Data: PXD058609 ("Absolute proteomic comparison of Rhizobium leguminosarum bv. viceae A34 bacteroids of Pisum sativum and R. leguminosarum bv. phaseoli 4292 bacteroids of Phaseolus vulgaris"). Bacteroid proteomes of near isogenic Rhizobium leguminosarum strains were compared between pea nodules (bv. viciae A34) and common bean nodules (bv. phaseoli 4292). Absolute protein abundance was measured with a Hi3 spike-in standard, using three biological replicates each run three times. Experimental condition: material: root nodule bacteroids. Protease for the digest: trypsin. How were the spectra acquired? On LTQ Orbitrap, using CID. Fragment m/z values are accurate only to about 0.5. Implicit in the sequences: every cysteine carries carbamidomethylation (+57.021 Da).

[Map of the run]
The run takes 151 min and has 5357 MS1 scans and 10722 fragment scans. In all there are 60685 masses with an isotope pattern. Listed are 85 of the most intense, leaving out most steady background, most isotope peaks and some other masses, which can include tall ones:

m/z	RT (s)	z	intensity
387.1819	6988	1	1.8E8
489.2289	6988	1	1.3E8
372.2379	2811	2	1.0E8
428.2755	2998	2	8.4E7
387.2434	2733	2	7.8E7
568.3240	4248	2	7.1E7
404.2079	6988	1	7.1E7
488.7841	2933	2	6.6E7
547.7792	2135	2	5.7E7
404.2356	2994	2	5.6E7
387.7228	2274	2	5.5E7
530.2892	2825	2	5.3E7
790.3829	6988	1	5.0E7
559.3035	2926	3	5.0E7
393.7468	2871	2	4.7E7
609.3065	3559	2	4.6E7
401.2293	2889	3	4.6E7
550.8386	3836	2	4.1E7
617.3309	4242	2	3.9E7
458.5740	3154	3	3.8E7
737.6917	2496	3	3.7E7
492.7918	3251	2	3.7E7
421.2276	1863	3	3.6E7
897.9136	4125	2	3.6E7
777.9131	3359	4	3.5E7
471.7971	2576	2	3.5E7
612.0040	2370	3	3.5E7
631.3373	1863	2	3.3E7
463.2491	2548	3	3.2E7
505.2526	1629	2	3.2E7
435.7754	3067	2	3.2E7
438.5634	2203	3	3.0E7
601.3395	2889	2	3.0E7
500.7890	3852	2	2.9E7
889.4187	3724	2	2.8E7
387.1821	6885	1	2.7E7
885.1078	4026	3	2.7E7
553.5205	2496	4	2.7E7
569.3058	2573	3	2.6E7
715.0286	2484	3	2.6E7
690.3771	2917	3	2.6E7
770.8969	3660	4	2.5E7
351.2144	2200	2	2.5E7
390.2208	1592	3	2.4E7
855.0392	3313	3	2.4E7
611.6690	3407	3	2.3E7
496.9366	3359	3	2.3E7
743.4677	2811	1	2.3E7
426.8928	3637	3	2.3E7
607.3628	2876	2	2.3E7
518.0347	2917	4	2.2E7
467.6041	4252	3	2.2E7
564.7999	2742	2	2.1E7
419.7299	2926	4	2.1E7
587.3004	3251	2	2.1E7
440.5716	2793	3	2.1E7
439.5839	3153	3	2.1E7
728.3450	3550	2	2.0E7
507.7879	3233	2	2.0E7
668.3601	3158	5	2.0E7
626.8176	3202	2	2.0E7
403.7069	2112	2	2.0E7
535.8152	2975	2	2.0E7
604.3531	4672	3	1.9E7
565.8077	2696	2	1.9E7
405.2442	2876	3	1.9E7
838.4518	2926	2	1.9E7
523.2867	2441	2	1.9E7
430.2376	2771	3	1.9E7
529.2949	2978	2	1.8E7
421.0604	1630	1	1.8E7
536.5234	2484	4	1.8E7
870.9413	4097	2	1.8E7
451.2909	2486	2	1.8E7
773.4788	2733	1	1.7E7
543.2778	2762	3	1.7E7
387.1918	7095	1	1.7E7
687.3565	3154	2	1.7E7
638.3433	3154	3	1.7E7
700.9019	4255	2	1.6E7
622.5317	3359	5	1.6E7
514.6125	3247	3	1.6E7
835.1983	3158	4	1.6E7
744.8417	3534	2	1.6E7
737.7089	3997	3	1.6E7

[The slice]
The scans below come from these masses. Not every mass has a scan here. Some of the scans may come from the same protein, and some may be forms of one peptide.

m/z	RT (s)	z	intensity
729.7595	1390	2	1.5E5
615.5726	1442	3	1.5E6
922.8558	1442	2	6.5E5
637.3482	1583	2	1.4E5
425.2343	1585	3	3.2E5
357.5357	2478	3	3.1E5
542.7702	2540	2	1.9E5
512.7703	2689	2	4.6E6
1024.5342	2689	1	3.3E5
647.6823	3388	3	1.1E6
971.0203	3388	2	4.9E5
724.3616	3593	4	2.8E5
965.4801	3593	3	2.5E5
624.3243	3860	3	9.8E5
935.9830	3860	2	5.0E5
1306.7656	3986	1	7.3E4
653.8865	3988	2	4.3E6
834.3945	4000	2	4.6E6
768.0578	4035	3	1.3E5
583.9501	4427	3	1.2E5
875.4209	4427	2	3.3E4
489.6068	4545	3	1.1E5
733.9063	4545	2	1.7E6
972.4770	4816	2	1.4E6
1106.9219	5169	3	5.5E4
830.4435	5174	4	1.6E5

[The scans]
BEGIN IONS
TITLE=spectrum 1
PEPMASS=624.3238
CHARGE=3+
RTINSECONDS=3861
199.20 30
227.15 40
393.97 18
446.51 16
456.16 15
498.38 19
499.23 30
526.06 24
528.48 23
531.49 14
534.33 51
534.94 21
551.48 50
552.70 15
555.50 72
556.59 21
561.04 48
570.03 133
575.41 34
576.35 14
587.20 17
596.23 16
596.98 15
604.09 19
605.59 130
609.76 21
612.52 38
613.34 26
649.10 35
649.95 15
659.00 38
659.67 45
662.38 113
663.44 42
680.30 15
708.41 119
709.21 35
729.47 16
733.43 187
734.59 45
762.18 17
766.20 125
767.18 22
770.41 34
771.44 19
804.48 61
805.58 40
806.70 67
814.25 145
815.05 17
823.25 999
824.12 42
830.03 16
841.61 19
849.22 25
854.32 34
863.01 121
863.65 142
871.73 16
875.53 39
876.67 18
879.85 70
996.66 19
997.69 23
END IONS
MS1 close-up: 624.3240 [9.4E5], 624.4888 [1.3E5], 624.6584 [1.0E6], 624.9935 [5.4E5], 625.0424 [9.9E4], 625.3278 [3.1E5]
Best candidate: ILNDGKEPEAAASEWLK
Match confidence: 0.99
Not ruled out: none in contention
Protein: Choline ABC transporter, periplasmic binding family protein (DLJ82_1702, A0A2Z4YDC3)
Matched peaks: a2 = 199.20, b2 = 227.15, b10^2 = 534.33, y10^2 = 551.48, b11^2 = 570.03, y4 = 575.41, y4 isotope = 576.35, b12^2 = 605.59, b13^2 = 649.10, y5 = 662.38, y5 isotope = 663.44, y13^2 = 708.41, y6 = 733.43, y6 isotope = 734.59, y14^2 = 766.20, b7 = 770.41, b7 isotope = 771.44, y7 = 804.48, y7 isotope = 805.58, y15-18^2 or y15-17^2 = 814.25, y15^2 = 823.25, b16^2 = 863.01, y8 = 875.53, y8 isotope = 876.67

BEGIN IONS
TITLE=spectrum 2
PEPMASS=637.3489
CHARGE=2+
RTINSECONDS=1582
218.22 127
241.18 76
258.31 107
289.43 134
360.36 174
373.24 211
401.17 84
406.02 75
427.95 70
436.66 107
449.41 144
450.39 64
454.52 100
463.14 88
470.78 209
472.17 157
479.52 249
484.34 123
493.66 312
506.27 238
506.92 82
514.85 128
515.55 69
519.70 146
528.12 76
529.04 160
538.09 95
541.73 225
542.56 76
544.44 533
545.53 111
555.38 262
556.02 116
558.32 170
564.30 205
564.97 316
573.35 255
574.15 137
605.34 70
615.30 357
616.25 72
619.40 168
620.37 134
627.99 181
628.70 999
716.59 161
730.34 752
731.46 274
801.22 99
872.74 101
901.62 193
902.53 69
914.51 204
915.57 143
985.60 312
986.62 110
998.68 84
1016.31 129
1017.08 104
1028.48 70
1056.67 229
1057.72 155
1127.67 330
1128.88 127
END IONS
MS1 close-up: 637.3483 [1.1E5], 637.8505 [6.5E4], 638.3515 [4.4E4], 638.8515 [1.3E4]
Best candidate: TRDGKGDALAAAK
Match confidence: 0.99
Not ruled out: none in contention
Protein: Choline ABC transporter, periplasmic binding family protein (DLJ82_1702, A0A2Z4YDC3)
Matched peaks: y2 = 218.22, b2-17 = 241.18, b2 = 258.31, y4 = 360.36, b3 = 373.24, b10^2 = 493.66, b11^2 = 529.04, y6 = 544.44, y6 isotope = 545.53, b5 = 558.32, b6 = 615.30, b6 isotope = 616.25, prec-18^2 = 628.70, y8 = 716.59, b7 = 730.34, b7 isotope = 731.46, y10 = 901.62, y10 isotope = 902.53, b9 = 914.51, b9 isotope = 915.57, b10 = 985.60, b10 isotope = 986.62, b11 = 1056.67, b11 isotope = 1057.72, b12 = 1127.67

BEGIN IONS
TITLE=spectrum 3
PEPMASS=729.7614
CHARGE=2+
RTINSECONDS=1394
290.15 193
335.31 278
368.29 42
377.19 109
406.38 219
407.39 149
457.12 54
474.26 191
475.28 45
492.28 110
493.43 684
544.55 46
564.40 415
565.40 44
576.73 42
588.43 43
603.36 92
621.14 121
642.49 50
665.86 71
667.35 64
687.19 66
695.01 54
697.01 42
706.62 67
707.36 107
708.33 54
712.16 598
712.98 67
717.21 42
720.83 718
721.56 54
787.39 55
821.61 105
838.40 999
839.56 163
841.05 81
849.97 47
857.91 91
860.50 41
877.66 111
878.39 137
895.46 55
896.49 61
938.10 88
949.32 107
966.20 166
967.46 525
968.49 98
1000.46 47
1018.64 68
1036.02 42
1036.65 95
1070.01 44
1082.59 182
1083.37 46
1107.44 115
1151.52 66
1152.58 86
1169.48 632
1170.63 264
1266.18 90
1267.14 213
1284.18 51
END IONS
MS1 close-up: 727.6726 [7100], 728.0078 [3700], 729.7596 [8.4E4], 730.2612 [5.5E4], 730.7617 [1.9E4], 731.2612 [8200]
Best candidate: CESDENCASACR
Match confidence: 0.99
Not ruled out: none in contention
Protein: Knottins-like domain-containing protein (PHAVU_003G282400g, V7CE29, Phaseolus vulgaris)
Matched peaks: b2 = 290.15, y2 = 335.31, b3 = 377.19, y3 = 406.38, b4-18 = 474.26, b4 = 492.28, y4 = 493.43, y5 = 564.40, y5 isotope = 565.40, b5-18 = 603.36, b5 = 621.14, y6-17 or a6 = 707.36, b6-18 = 717.21, prec-18^2 = 720.83, y7 = 838.40, y7 isotope = 839.56, b7-17 = 878.39, b7 = 895.46, b8-17 or y8-18 = 949.32, b8 = 966.20, y8 = 967.46, y8 isotope = 968.49, y9 = 1082.59, b10-17 = 1107.44, y10-18 = 1151.52, y10-17 = 1152.58, y10 = 1169.48, y10 isotope = 1170.63

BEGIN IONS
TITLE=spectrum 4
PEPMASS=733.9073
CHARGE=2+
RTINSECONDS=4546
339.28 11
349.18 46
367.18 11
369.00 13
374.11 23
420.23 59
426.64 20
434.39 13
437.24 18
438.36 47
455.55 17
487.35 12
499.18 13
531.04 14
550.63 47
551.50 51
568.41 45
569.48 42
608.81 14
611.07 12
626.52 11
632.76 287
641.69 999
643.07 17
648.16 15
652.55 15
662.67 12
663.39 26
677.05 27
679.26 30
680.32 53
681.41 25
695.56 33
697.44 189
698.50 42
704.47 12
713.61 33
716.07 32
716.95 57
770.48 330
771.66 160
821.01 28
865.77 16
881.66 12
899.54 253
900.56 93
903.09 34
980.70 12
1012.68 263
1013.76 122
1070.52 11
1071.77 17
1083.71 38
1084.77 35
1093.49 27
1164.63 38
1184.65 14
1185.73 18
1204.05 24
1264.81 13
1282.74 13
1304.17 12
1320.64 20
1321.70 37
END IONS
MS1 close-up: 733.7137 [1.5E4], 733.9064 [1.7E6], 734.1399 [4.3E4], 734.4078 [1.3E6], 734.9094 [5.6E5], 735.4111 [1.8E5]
Best candidate: ANPTALEPWLAGVK
Match confidence: 0.99
Not ruled out: none in contention
Protein: Choline ABC transporter, periplasmic binding family protein (DLJ82_1702, A0A2Z4YDC3)
Matched peaks: b5-17 = 438.36, b6-17 = 551.50, b6 = 568.41, y12^2 = 641.69, b7-17 = 680.32, b7-17 isotope = 681.41, b7 = 697.44, y7 = 770.48, y7 isotope = 771.66, y8 = 899.54, y8 isotope = 900.56, y9 = 1012.68, y9 isotope = 1013.76, y10 = 1083.71, b11 = 1164.63, b13 = 1320.64

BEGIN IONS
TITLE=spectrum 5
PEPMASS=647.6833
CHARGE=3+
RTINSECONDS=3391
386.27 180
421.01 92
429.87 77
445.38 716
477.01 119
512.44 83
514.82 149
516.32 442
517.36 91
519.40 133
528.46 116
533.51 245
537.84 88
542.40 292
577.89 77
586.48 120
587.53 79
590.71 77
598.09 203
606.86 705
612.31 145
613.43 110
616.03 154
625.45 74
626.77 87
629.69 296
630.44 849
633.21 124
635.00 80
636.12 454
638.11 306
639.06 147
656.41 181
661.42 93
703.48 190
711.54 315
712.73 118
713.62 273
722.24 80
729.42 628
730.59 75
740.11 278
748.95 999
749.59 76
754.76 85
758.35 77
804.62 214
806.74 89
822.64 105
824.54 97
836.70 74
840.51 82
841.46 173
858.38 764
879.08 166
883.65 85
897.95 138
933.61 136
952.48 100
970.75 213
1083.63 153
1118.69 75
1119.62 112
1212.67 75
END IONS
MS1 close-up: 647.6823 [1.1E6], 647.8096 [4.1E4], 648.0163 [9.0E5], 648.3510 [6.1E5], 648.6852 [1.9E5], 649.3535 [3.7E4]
Best candidate: ALIGKEVGDSIEVNAPGGSK
Match confidence: 0.99
Not ruled out: none in contention
Protein: Transcription elongation factor GreA (greA, O68546)
Matched peaks: y9^2 = 429.87, y5 = 445.38, b10-18^2 = 477.01, y6 = 516.32, y6 isotope = 517.36, b11-18^2 = 533.51, b11^2 = 542.40, b12-18^2 = 598.09, b12^2 = 606.86, b6 or y7-18 = 612.31, y13^2 = 616.03, y7 = 630.44, b13^2 or y14-18^2 = 656.41, b7 = 711.54, b7 isotope = 712.73, b14^2 = 713.62, y8 = 729.42, y8 isotope = 730.59, b15-18^2 = 740.11, b15^2 = 748.95, y17^2 = 822.64, y9-18 = 840.51, y9-17 = 841.46, y9 = 858.38, y18^2 = 879.08, b9 = 883.65, b19^2 = 897.95, b11 = 1083.63, b12 = 1212.67

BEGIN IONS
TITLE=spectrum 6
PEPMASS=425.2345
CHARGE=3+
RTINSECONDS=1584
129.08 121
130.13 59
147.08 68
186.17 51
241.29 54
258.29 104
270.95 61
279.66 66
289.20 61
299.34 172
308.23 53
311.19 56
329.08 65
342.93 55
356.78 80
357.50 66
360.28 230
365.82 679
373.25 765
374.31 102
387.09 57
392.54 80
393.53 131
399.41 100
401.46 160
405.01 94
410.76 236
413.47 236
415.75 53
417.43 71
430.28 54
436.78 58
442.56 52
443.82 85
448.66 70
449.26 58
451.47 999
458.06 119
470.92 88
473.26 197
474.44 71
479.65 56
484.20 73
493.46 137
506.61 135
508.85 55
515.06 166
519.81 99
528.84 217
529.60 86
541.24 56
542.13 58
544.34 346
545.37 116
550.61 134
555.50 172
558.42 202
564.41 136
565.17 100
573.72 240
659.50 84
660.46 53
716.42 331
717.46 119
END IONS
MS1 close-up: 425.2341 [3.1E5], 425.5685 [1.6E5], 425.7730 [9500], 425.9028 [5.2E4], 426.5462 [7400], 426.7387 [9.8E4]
The same neutral mass as scan 2, in a different charge state and at about the same time. Shared peaks include scan 2's b2, b3, b5, b10^2, b11^2, y4, y6 and y8.
Best candidate: TRDGKGDALAAAK
Match confidence: 0.99
Not ruled out: none in contention
Protein: Choline ABC transporter, periplasmic binding family protein (DLJ82_1702, A0A2Z4YDC3)
Matched peaks: y1 = 147.08, b2 = 258.29, b5^2 = 279.66, y3 = 289.20, b6-18^2 = 299.34, b6^2 = 308.23, b7-18^2 = 356.78, y4 = 360.28, b7^2 = 365.82, b3 = 373.25, b3 isotope = 374.31, b8^2 = 401.46, b4 = 430.28, y10^2 = 451.47, b9^2 = 458.06, y5 = 473.26, y5 isotope = 474.44, b10^2 = 493.46, y11^2 = 508.85, b11-18^2 = 519.81, b11^2 = 528.84, y6 = 544.34, y6 isotope = 545.37, b12-18^2 = 555.50, b5 = 558.42, b12^2 = 564.41, y7 = 659.50, y8 = 716.42, y8 isotope = 717.46

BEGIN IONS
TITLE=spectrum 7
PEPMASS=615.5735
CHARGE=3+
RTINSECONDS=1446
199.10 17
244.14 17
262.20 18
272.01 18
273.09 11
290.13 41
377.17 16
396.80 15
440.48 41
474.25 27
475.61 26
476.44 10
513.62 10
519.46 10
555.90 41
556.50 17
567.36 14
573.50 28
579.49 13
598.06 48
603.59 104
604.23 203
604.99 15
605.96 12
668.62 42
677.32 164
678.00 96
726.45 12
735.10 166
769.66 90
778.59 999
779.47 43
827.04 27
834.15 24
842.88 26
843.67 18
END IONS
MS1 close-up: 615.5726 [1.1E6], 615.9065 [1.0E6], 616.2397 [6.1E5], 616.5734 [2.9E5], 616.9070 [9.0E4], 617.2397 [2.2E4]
Best candidate: CESDENCASACRTER
Match confidence: 0.99
Not ruled out: none in contention
Protein: Knottins-like domain-containing protein (PHAVU_003G282400g, V7CE29, Phaseolus vulgaris)
Matched peaks: b2 = 290.13, y7^2 = 440.48, b4-18 = 474.25, y9^2 = 555.90, y11^2 = 677.32, y12^2 or b6 = 735.10, y13-18^2 or y13-17^2 = 769.66, y13^2 = 778.59, y14^2 = 842.88

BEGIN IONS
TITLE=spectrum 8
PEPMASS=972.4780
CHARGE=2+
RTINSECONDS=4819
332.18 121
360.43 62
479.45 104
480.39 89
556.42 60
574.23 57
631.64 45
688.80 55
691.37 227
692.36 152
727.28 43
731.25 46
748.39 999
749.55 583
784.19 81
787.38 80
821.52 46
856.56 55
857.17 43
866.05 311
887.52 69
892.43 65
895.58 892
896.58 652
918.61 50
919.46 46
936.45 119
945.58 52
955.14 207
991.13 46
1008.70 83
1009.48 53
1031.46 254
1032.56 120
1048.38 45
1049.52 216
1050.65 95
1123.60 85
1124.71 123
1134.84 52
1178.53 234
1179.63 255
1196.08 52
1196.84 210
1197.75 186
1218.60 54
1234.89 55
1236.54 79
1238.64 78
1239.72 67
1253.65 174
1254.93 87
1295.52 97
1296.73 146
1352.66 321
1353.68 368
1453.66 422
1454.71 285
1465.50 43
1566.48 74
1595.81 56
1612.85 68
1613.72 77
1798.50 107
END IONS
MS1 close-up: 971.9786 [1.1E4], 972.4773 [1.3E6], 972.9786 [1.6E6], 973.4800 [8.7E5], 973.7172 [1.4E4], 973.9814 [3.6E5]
Best candidate: LTYLTGGDDIFGPDFGGAK
Match confidence: 0.99
Not ruled out: none in contention
Protein: Choline ABC transporter, periplasmic binding family protein (DLJ82_1702, A0A2Z4YDC3)
Matched peaks: y4 = 332.18, y5 = 479.45, b5-18 = 574.23, y7 = 691.37, y15^2 = 727.28, y8 = 748.39, y8 isotope = 749.55, y16^2 = 784.19, b8 = 821.52, y17-18^2 = 856.56, y9 = 895.58, y9 isotope = 896.58, b9 = 936.45, y10 = 1008.70, b10-18 = 1031.46, b10-18 isotope = 1032.56, b10 = 1049.52, b10 isotope = 1050.65, y11 = 1123.60, b11-18 = 1178.53, b11-17 = 1179.63, y12 = 1238.64, y12 isotope = 1239.72, b12 = 1253.65, y13 = 1295.52, y14 = 1352.66, y15 = 1453.66, y15 isotope = 1454.71, b15 = 1612.85, b15 isotope = 1613.72

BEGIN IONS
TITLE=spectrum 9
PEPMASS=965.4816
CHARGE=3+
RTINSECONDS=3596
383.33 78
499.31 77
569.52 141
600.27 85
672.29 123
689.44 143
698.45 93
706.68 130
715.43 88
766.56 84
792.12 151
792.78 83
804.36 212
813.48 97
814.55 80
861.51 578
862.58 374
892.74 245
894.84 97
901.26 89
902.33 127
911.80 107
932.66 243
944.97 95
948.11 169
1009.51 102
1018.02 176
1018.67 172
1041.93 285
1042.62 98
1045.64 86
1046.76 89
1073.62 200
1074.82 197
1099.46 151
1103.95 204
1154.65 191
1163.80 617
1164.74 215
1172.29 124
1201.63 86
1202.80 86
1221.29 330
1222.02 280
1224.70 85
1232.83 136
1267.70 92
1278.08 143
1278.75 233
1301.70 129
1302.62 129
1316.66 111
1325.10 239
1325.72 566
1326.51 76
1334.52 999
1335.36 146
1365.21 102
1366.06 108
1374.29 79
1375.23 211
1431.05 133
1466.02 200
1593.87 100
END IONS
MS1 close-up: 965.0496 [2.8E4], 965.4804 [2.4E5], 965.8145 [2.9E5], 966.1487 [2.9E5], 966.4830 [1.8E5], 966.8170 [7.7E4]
Best candidate: VKLIDEDTEEEKTYQIVGDQEADVK
Match confidence: 0.99
Not ruled out: none in contention
Protein: Transcription elongation factor GreA (greA, O68546)
Matched peaks: b5 = 569.52, y6 = 689.44, b6 = 698.45, b12-18^2 = 706.68, b12^2 = 715.43, y7 = 804.36, b7 = 813.48, y8 = 861.51, y8 isotope = 862.58, b15^2 = 911.80, y24^3 = 932.66, y18^2 = 1041.93, y10 = 1073.62, y19^2 = 1099.46, b19^2 = 1103.95, b10-18 or y20-18^2 = 1154.65, y20^2 = 1163.80, y11 = 1201.63, y21^2 = 1221.29, b22^2 = 1267.70, y22^2 = 1278.08, b11 = 1301.70, b11 isotope = 1302.62, b23^2 or y23-18^2 = 1325.10, y23^2 = 1334.52, y14 = 1593.87

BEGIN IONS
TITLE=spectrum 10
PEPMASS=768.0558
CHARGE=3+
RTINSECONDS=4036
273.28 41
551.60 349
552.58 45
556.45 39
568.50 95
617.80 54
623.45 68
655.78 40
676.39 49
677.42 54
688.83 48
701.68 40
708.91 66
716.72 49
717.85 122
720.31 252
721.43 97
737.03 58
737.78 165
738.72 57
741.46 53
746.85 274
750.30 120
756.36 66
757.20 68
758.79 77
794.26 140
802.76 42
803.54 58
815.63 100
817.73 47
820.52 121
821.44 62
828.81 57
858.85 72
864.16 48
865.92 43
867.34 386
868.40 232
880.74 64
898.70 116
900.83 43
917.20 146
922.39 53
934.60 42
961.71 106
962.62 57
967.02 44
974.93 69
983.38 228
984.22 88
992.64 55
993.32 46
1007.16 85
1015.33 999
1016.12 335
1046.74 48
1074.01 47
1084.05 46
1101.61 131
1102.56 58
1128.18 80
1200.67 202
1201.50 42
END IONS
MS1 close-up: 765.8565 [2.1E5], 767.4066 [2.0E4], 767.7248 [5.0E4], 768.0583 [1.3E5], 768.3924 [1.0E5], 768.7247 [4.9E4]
Best candidate: SGKPVVFLGWEPHPM(+15.99)NTNFK isolated at M+1
Match confidence: 0.35
Not ruled out: SGKPVVFLGWEPHPM(+15.99)NTN(+0.98)FK, probability 0.20; SGKPVVFLGWEPHPM(+15.99)N(+0.98)TNFK, probability 0.20; something else, probability 0.25
Protein: Choline ABC transporter, periplasmic binding family protein (DLJ82_1702, A0A2Z4YDC3), if the peptide is right
Matched peaks (first sequence): b3 = 273.28, y9^2 = 551.60, b6 = 568.50, y5 = 623.45, b13^2 = 717.85, y12^2 = 737.78, y13^2 = 794.26, y7 or y14^2 = 867.34, y15^2 = 917.20, y17^2 = 1015.33, y9 = 1101.61, y9 isotope = 1102.56, b11 = 1200.67, b11 isotope = 1201.50

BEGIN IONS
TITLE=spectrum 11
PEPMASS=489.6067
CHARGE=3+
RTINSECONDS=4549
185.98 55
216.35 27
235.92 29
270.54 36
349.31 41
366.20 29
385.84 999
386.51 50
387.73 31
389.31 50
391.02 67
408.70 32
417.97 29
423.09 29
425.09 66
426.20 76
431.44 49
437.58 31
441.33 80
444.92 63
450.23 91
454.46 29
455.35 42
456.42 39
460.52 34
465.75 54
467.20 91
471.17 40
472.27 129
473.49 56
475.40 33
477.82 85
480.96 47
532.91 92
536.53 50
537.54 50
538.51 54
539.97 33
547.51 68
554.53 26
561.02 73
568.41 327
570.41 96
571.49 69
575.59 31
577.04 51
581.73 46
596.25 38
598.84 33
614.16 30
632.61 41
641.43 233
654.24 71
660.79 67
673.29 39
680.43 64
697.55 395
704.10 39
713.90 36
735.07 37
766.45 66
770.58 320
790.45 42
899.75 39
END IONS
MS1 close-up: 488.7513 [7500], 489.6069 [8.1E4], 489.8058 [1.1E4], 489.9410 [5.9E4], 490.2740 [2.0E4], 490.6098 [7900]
Same neutral mass as scan 4, at another charge and at about the same time. Recurring here: that scan's b6, b7, y7 and y12^2.
Best candidate: ANPTALEPWLAGVK
Match confidence: 0.90
Not ruled out: none in contention
Protein: Choline ABC transporter, periplasmic binding family protein (DLJ82_1702, A0A2Z4YDC3)
Matched peaks: y7^2 = 385.84, y8-18^2 = 441.33, y8^2 = 450.23, b5 = 455.35, b6 = 568.41, y12^2 = 641.43, b7 = 697.55, y7 = 770.58

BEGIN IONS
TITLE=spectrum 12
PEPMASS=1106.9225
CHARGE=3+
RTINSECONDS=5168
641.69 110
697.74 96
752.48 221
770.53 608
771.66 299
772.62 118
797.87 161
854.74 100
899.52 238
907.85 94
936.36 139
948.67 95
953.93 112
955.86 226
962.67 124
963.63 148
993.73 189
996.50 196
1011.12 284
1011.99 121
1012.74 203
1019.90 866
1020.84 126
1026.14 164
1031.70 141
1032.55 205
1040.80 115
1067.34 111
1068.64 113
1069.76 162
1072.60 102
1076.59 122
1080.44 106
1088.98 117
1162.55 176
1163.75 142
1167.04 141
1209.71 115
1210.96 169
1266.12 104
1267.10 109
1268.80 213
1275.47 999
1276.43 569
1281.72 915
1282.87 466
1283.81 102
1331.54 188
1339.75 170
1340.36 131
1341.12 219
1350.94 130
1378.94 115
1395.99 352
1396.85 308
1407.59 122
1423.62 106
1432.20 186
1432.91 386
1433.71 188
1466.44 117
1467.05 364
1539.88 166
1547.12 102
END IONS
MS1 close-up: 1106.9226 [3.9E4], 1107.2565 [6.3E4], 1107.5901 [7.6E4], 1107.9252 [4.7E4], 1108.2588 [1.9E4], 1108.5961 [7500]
Best candidate: ILNDGKEPEAAASEWLKANPTALEPWLAGVK
Match confidence: 0.99
Not ruled out: none in contention
Protein: Choline ABC transporter, periplasmic binding family protein (DLJ82_1702, A0A2Z4YDC3)
Matched peaks: y12^2 or b6 = 641.69, b7-18 or y7-18 = 752.48, y7 or b7 = 770.53, y8 = 899.52, b18^2 = 962.67, b9 = 996.50, y9 = 1012.74, b19^2 = 1019.90, y22^2 = 1162.55, b12 = 1209.71, b23^2 = 1210.96, y24^2 or b24^2 = 1275.47, y12 = 1281.72, y12 isotope = 1282.87, y25^2 = 1339.75, y13 = 1395.99, y13 isotope = 1396.85, y27^2 = 1432.20, y14 = 1467.05, y29^2 = 1547.12

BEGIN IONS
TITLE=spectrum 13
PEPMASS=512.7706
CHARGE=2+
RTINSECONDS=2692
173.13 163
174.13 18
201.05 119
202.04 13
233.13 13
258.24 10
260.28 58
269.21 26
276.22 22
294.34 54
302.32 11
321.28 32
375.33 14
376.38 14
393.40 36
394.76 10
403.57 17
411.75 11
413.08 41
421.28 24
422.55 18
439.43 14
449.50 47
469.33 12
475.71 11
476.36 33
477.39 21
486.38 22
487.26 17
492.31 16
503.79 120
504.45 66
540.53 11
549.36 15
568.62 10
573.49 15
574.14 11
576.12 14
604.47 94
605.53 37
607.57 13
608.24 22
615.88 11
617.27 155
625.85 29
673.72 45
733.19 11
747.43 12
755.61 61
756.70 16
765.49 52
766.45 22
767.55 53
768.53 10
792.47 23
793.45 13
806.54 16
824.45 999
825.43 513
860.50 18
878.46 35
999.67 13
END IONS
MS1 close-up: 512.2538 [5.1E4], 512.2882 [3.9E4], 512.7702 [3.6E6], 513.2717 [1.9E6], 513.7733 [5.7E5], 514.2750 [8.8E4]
Best candidate: SIGYQTDIK
Match confidence: 0.99
Not ruled out: none in contention
Protein: Choline ABC transporter, periplasmic binding family protein (DLJ82_1702, A0A2Z4YDC3)
Matched peaks: a2 = 173.13, b2 = 201.05, y2 = 260.28, b4 = 421.28, y4 = 476.36, prec-18^2 = 503.79, y5 = 604.47, y5 isotope = 605.53, b7 = 765.49, b7 isotope = 766.45, y6 = 767.55, y6 isotope = 768.53, y7 = 824.45, y7 isotope = 825.43, b8 = 878.46

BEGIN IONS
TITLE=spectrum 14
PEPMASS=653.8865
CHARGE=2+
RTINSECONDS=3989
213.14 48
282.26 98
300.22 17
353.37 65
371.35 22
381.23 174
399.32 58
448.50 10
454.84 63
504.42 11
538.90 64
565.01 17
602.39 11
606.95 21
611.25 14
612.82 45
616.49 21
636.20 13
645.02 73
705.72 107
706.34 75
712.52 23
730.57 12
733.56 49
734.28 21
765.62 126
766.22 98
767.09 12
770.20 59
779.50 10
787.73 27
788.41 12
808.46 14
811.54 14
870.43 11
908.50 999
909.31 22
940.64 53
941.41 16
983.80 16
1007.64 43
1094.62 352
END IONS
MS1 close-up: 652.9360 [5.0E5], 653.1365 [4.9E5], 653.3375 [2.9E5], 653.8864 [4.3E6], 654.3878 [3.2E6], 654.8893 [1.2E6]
Best candidate: VLSVPVTYTSLK
Match confidence: 0.99
Not ruled out: none in contention
Protein: Choline ABC transporter, periplasmic binding family protein (DLJ82_1702, A0A2Z4YDC3)
Matched peaks: b2 = 213.14, b3-18 = 282.26, b3 = 300.22, a4 = 371.35, b4-18 = 381.23, b4 = 399.32, y8^2 = 454.84, y10-18^2 = 538.90, prec-18^2 = 645.02, y6 = 712.52, y8 = 908.50, y8 isotope = 909.31, y9 = 1007.64, y10 = 1094.62

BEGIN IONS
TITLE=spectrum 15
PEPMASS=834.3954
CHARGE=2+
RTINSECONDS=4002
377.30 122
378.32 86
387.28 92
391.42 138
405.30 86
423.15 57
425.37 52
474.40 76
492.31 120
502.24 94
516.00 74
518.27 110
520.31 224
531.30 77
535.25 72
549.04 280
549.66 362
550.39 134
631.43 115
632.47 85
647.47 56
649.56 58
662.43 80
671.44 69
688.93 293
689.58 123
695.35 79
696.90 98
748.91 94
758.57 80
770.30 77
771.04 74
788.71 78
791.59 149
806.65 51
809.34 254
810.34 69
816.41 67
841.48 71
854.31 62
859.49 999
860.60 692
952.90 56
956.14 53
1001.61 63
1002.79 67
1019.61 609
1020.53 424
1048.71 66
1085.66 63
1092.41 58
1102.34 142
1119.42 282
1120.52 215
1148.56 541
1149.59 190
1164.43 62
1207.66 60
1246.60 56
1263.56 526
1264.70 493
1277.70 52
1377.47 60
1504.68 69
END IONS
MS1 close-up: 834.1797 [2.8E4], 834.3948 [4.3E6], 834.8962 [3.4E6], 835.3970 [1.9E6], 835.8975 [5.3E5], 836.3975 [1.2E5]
Best candidate: AGYLDECPNVGTMLK
Match confidence: 0.99
Not ruled out: none in contention
Protein: Choline ABC transporter, periplasmic binding family protein (DLJ82_1702, A0A2Z4YDC3)
Matched peaks: a4 = 377.30, b4-18 = 387.28, y3 = 391.42, b4 = 405.30, y4-18 = 474.40, y4 = 492.31, b5-18 = 502.24, b5 = 520.31, y5-18 = 531.30, y5 = 549.66, b6-18 or y6-17 = 631.43, y12^2 = 688.93, y13^2 = 770.30, b7 = 809.34, b7 isotope = 810.34, y8-18 = 841.48, y8 = 859.49, y8 isotope = 860.60, y9-18 = 1001.61, y9 = 1019.61, b10-17 = 1102.34, b10 = 1119.42, b10 isotope = 1120.52, y10 = 1148.56, y10 isotope = 1149.59, y11-17 = 1246.60, y11 = 1263.56, y11 isotope = 1264.70, b12 = 1277.70, b14-17 = 1504.68

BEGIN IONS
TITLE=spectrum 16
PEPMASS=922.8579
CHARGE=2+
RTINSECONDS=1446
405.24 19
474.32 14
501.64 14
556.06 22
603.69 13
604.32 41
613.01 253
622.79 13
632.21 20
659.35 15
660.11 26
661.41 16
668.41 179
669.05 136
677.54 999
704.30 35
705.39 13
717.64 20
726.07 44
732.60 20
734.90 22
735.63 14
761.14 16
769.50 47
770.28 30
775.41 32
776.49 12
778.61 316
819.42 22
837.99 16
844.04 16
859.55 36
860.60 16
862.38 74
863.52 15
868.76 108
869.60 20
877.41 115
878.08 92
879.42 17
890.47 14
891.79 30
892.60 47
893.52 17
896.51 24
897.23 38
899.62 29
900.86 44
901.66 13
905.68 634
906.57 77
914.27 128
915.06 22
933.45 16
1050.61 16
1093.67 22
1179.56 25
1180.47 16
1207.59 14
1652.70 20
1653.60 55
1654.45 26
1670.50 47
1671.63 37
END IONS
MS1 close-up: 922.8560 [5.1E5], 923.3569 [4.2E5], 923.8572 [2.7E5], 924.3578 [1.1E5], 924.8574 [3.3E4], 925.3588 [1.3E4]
The same neutral mass as scan 7, in a different charge state and at about the same time. Recurring here: that scan's y9^2, y11^2 and y13^2.
Best candidate: CESDENCASACRTER
Match confidence: 0.99
Not ruled out: none in contention
Protein: Knottins-like domain-containing protein (PHAVU_003G282400g, V7CE29, Phaseolus vulgaris)
Matched peaks: y3 = 405.24, y9^2 = 556.06, y10^2 = 613.01, y11-18^2 = 668.41, y11^2 = 677.54, y5-17 = 704.30, y5-17 isotope = 705.39, y12^2 = 734.90, y13-18^2 = 769.50, y6-17 = 775.41, y6-17 isotope = 776.49, y13^2 = 778.61, y7-17 = 862.38, y7-17 isotope = 863.52, b7-18 = 877.41, b7-17 = 878.08, b14-18 = 1652.70, b14-17 = 1653.60, b14-17 isotope = 1654.45, b14 = 1670.50, b14 isotope = 1671.63

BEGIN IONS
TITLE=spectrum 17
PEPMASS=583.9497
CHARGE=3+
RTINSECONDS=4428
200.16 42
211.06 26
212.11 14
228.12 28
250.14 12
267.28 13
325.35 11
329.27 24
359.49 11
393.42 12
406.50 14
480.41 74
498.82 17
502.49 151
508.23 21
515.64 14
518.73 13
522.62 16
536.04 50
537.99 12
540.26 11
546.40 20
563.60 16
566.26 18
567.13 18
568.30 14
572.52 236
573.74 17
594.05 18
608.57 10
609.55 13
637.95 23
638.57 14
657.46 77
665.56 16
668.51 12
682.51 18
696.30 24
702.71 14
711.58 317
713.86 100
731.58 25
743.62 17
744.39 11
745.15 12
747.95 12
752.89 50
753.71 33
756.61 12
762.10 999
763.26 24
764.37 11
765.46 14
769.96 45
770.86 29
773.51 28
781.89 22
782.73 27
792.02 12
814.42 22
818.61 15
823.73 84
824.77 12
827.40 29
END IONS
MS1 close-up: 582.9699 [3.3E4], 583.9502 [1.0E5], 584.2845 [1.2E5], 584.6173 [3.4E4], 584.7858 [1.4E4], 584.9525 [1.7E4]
Best candidate: NLTFSLDMENHIMGK
Match confidence: 0.99
Not ruled out: none in contention
Protein: Choline ABC transporter, periplasmic binding family protein (DLJ82_1702, A0A2Z4YDC3)
Matched peaks: a2 = 200.16, b2-17 = 211.06, b2 = 228.12, b3 = 329.27, y8^2 = 480.41, y13-18^3 = 502.49, y11^2 = 637.95, y12^2 = 711.58, y13^2 = 762.10

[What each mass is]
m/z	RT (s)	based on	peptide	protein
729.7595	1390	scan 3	CESDENCASACR	Knottins-like domain-containing protein (V7CE29)
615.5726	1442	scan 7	CESDENCASACRTER	Knottins-like domain-containing protein (V7CE29)
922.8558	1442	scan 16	CESDENCASACRTER	Knottins-like domain-containing protein (V7CE29)
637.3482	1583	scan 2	TRDGKGDALAAAK	Choline ABC transporter, periplasmic binding family protein (A0A2Z4YDC3)
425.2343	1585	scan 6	TRDGKGDALAAAK	Choline ABC transporter, periplasmic binding family protein (A0A2Z4YDC3)
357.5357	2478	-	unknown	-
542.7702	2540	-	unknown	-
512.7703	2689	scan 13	SIGYQTDIK	Choline ABC transporter, periplasmic binding family protein (A0A2Z4YDC3)
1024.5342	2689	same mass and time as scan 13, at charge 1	SIGYQTDIK	Choline ABC transporter, periplasmic binding family protein (A0A2Z4YDC3)
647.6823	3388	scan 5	ALIGKEVGDSIEVNAPGGSK	greA
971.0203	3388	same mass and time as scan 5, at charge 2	ALIGKEVGDSIEVNAPGGSK	greA
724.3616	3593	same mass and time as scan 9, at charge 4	VKLIDEDTEEEKTYQIVGDQEADVK	greA
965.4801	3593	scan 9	VKLIDEDTEEEKTYQIVGDQEADVK	greA
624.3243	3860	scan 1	ILNDGKEPEAAASEWLK	Choline ABC transporter, periplasmic binding family protein (A0A2Z4YDC3)
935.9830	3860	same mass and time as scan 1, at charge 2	ILNDGKEPEAAASEWLK	Choline ABC transporter, periplasmic binding family protein (A0A2Z4YDC3)
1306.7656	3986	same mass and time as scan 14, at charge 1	VLSVPVTYTSLK	Choline ABC transporter, periplasmic binding family protein (A0A2Z4YDC3)
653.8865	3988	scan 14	VLSVPVTYTSLK	Choline ABC transporter, periplasmic binding family protein (A0A2Z4YDC3)
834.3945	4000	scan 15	AGYLDECPNVGTMLK	Choline ABC transporter, periplasmic binding family protein (A0A2Z4YDC3)
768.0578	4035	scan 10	SGKPVVFLGWEPHPM(+15.99)NTNFK isolated at M+1 (only a guess)	Choline ABC transporter, periplasmic binding family protein (A0A2Z4YDC3), if the peptide is right
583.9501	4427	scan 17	NLTFSLDMENHIMGK	Choline ABC transporter, periplasmic binding family protein (A0A2Z4YDC3)
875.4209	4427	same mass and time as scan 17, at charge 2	NLTFSLDMENHIMGK	Choline ABC transporter, periplasmic binding family protein (A0A2Z4YDC3)
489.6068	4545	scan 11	ANPTALEPWLAGVK	Choline ABC transporter, periplasmic binding family protein (A0A2Z4YDC3)
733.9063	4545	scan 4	ANPTALEPWLAGVK	Choline ABC transporter, periplasmic binding family protein (A0A2Z4YDC3)
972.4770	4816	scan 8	LTYLTGGDDIFGPDFGGAK	Choline ABC transporter, periplasmic binding family protein (A0A2Z4YDC3)
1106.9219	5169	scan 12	ILNDGKEPEAAASEWLKANPTALEPWLAGVK	Choline ABC transporter, periplasmic binding family protein (A0A2Z4YDC3)
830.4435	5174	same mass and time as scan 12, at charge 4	ILNDGKEPEAAASEWLKANPTALEPWLAGVK	Choline ABC transporter, periplasmic binding family protein (A0A2Z4YDC3)

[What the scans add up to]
- Scans 1, 2, 4, 6, 8, 11, 12, 13, 14, 15 and 17: 9 peptides of Choline ABC transporter, periplasmic binding family protein (DLJ82_1702, A0A2Z4YDC3). These scans cover residues 58-78, 215-233 and 240-313 of its 318 residues. Scan 10 may belong here too.
- Scans 3, 7 and 16: 2 peptides of Knottins-like domain-containing protein (PHAVU_003G282400g, V7CE29, Phaseolus vulgaris). These scans cover residues 45-59 of its 78 residues.
- Scans 5 and 9: 2 peptides of Transcription elongation factor GreA (greA, O68546). These scans cover residues 92-116 and 129-148 of its 158 residues.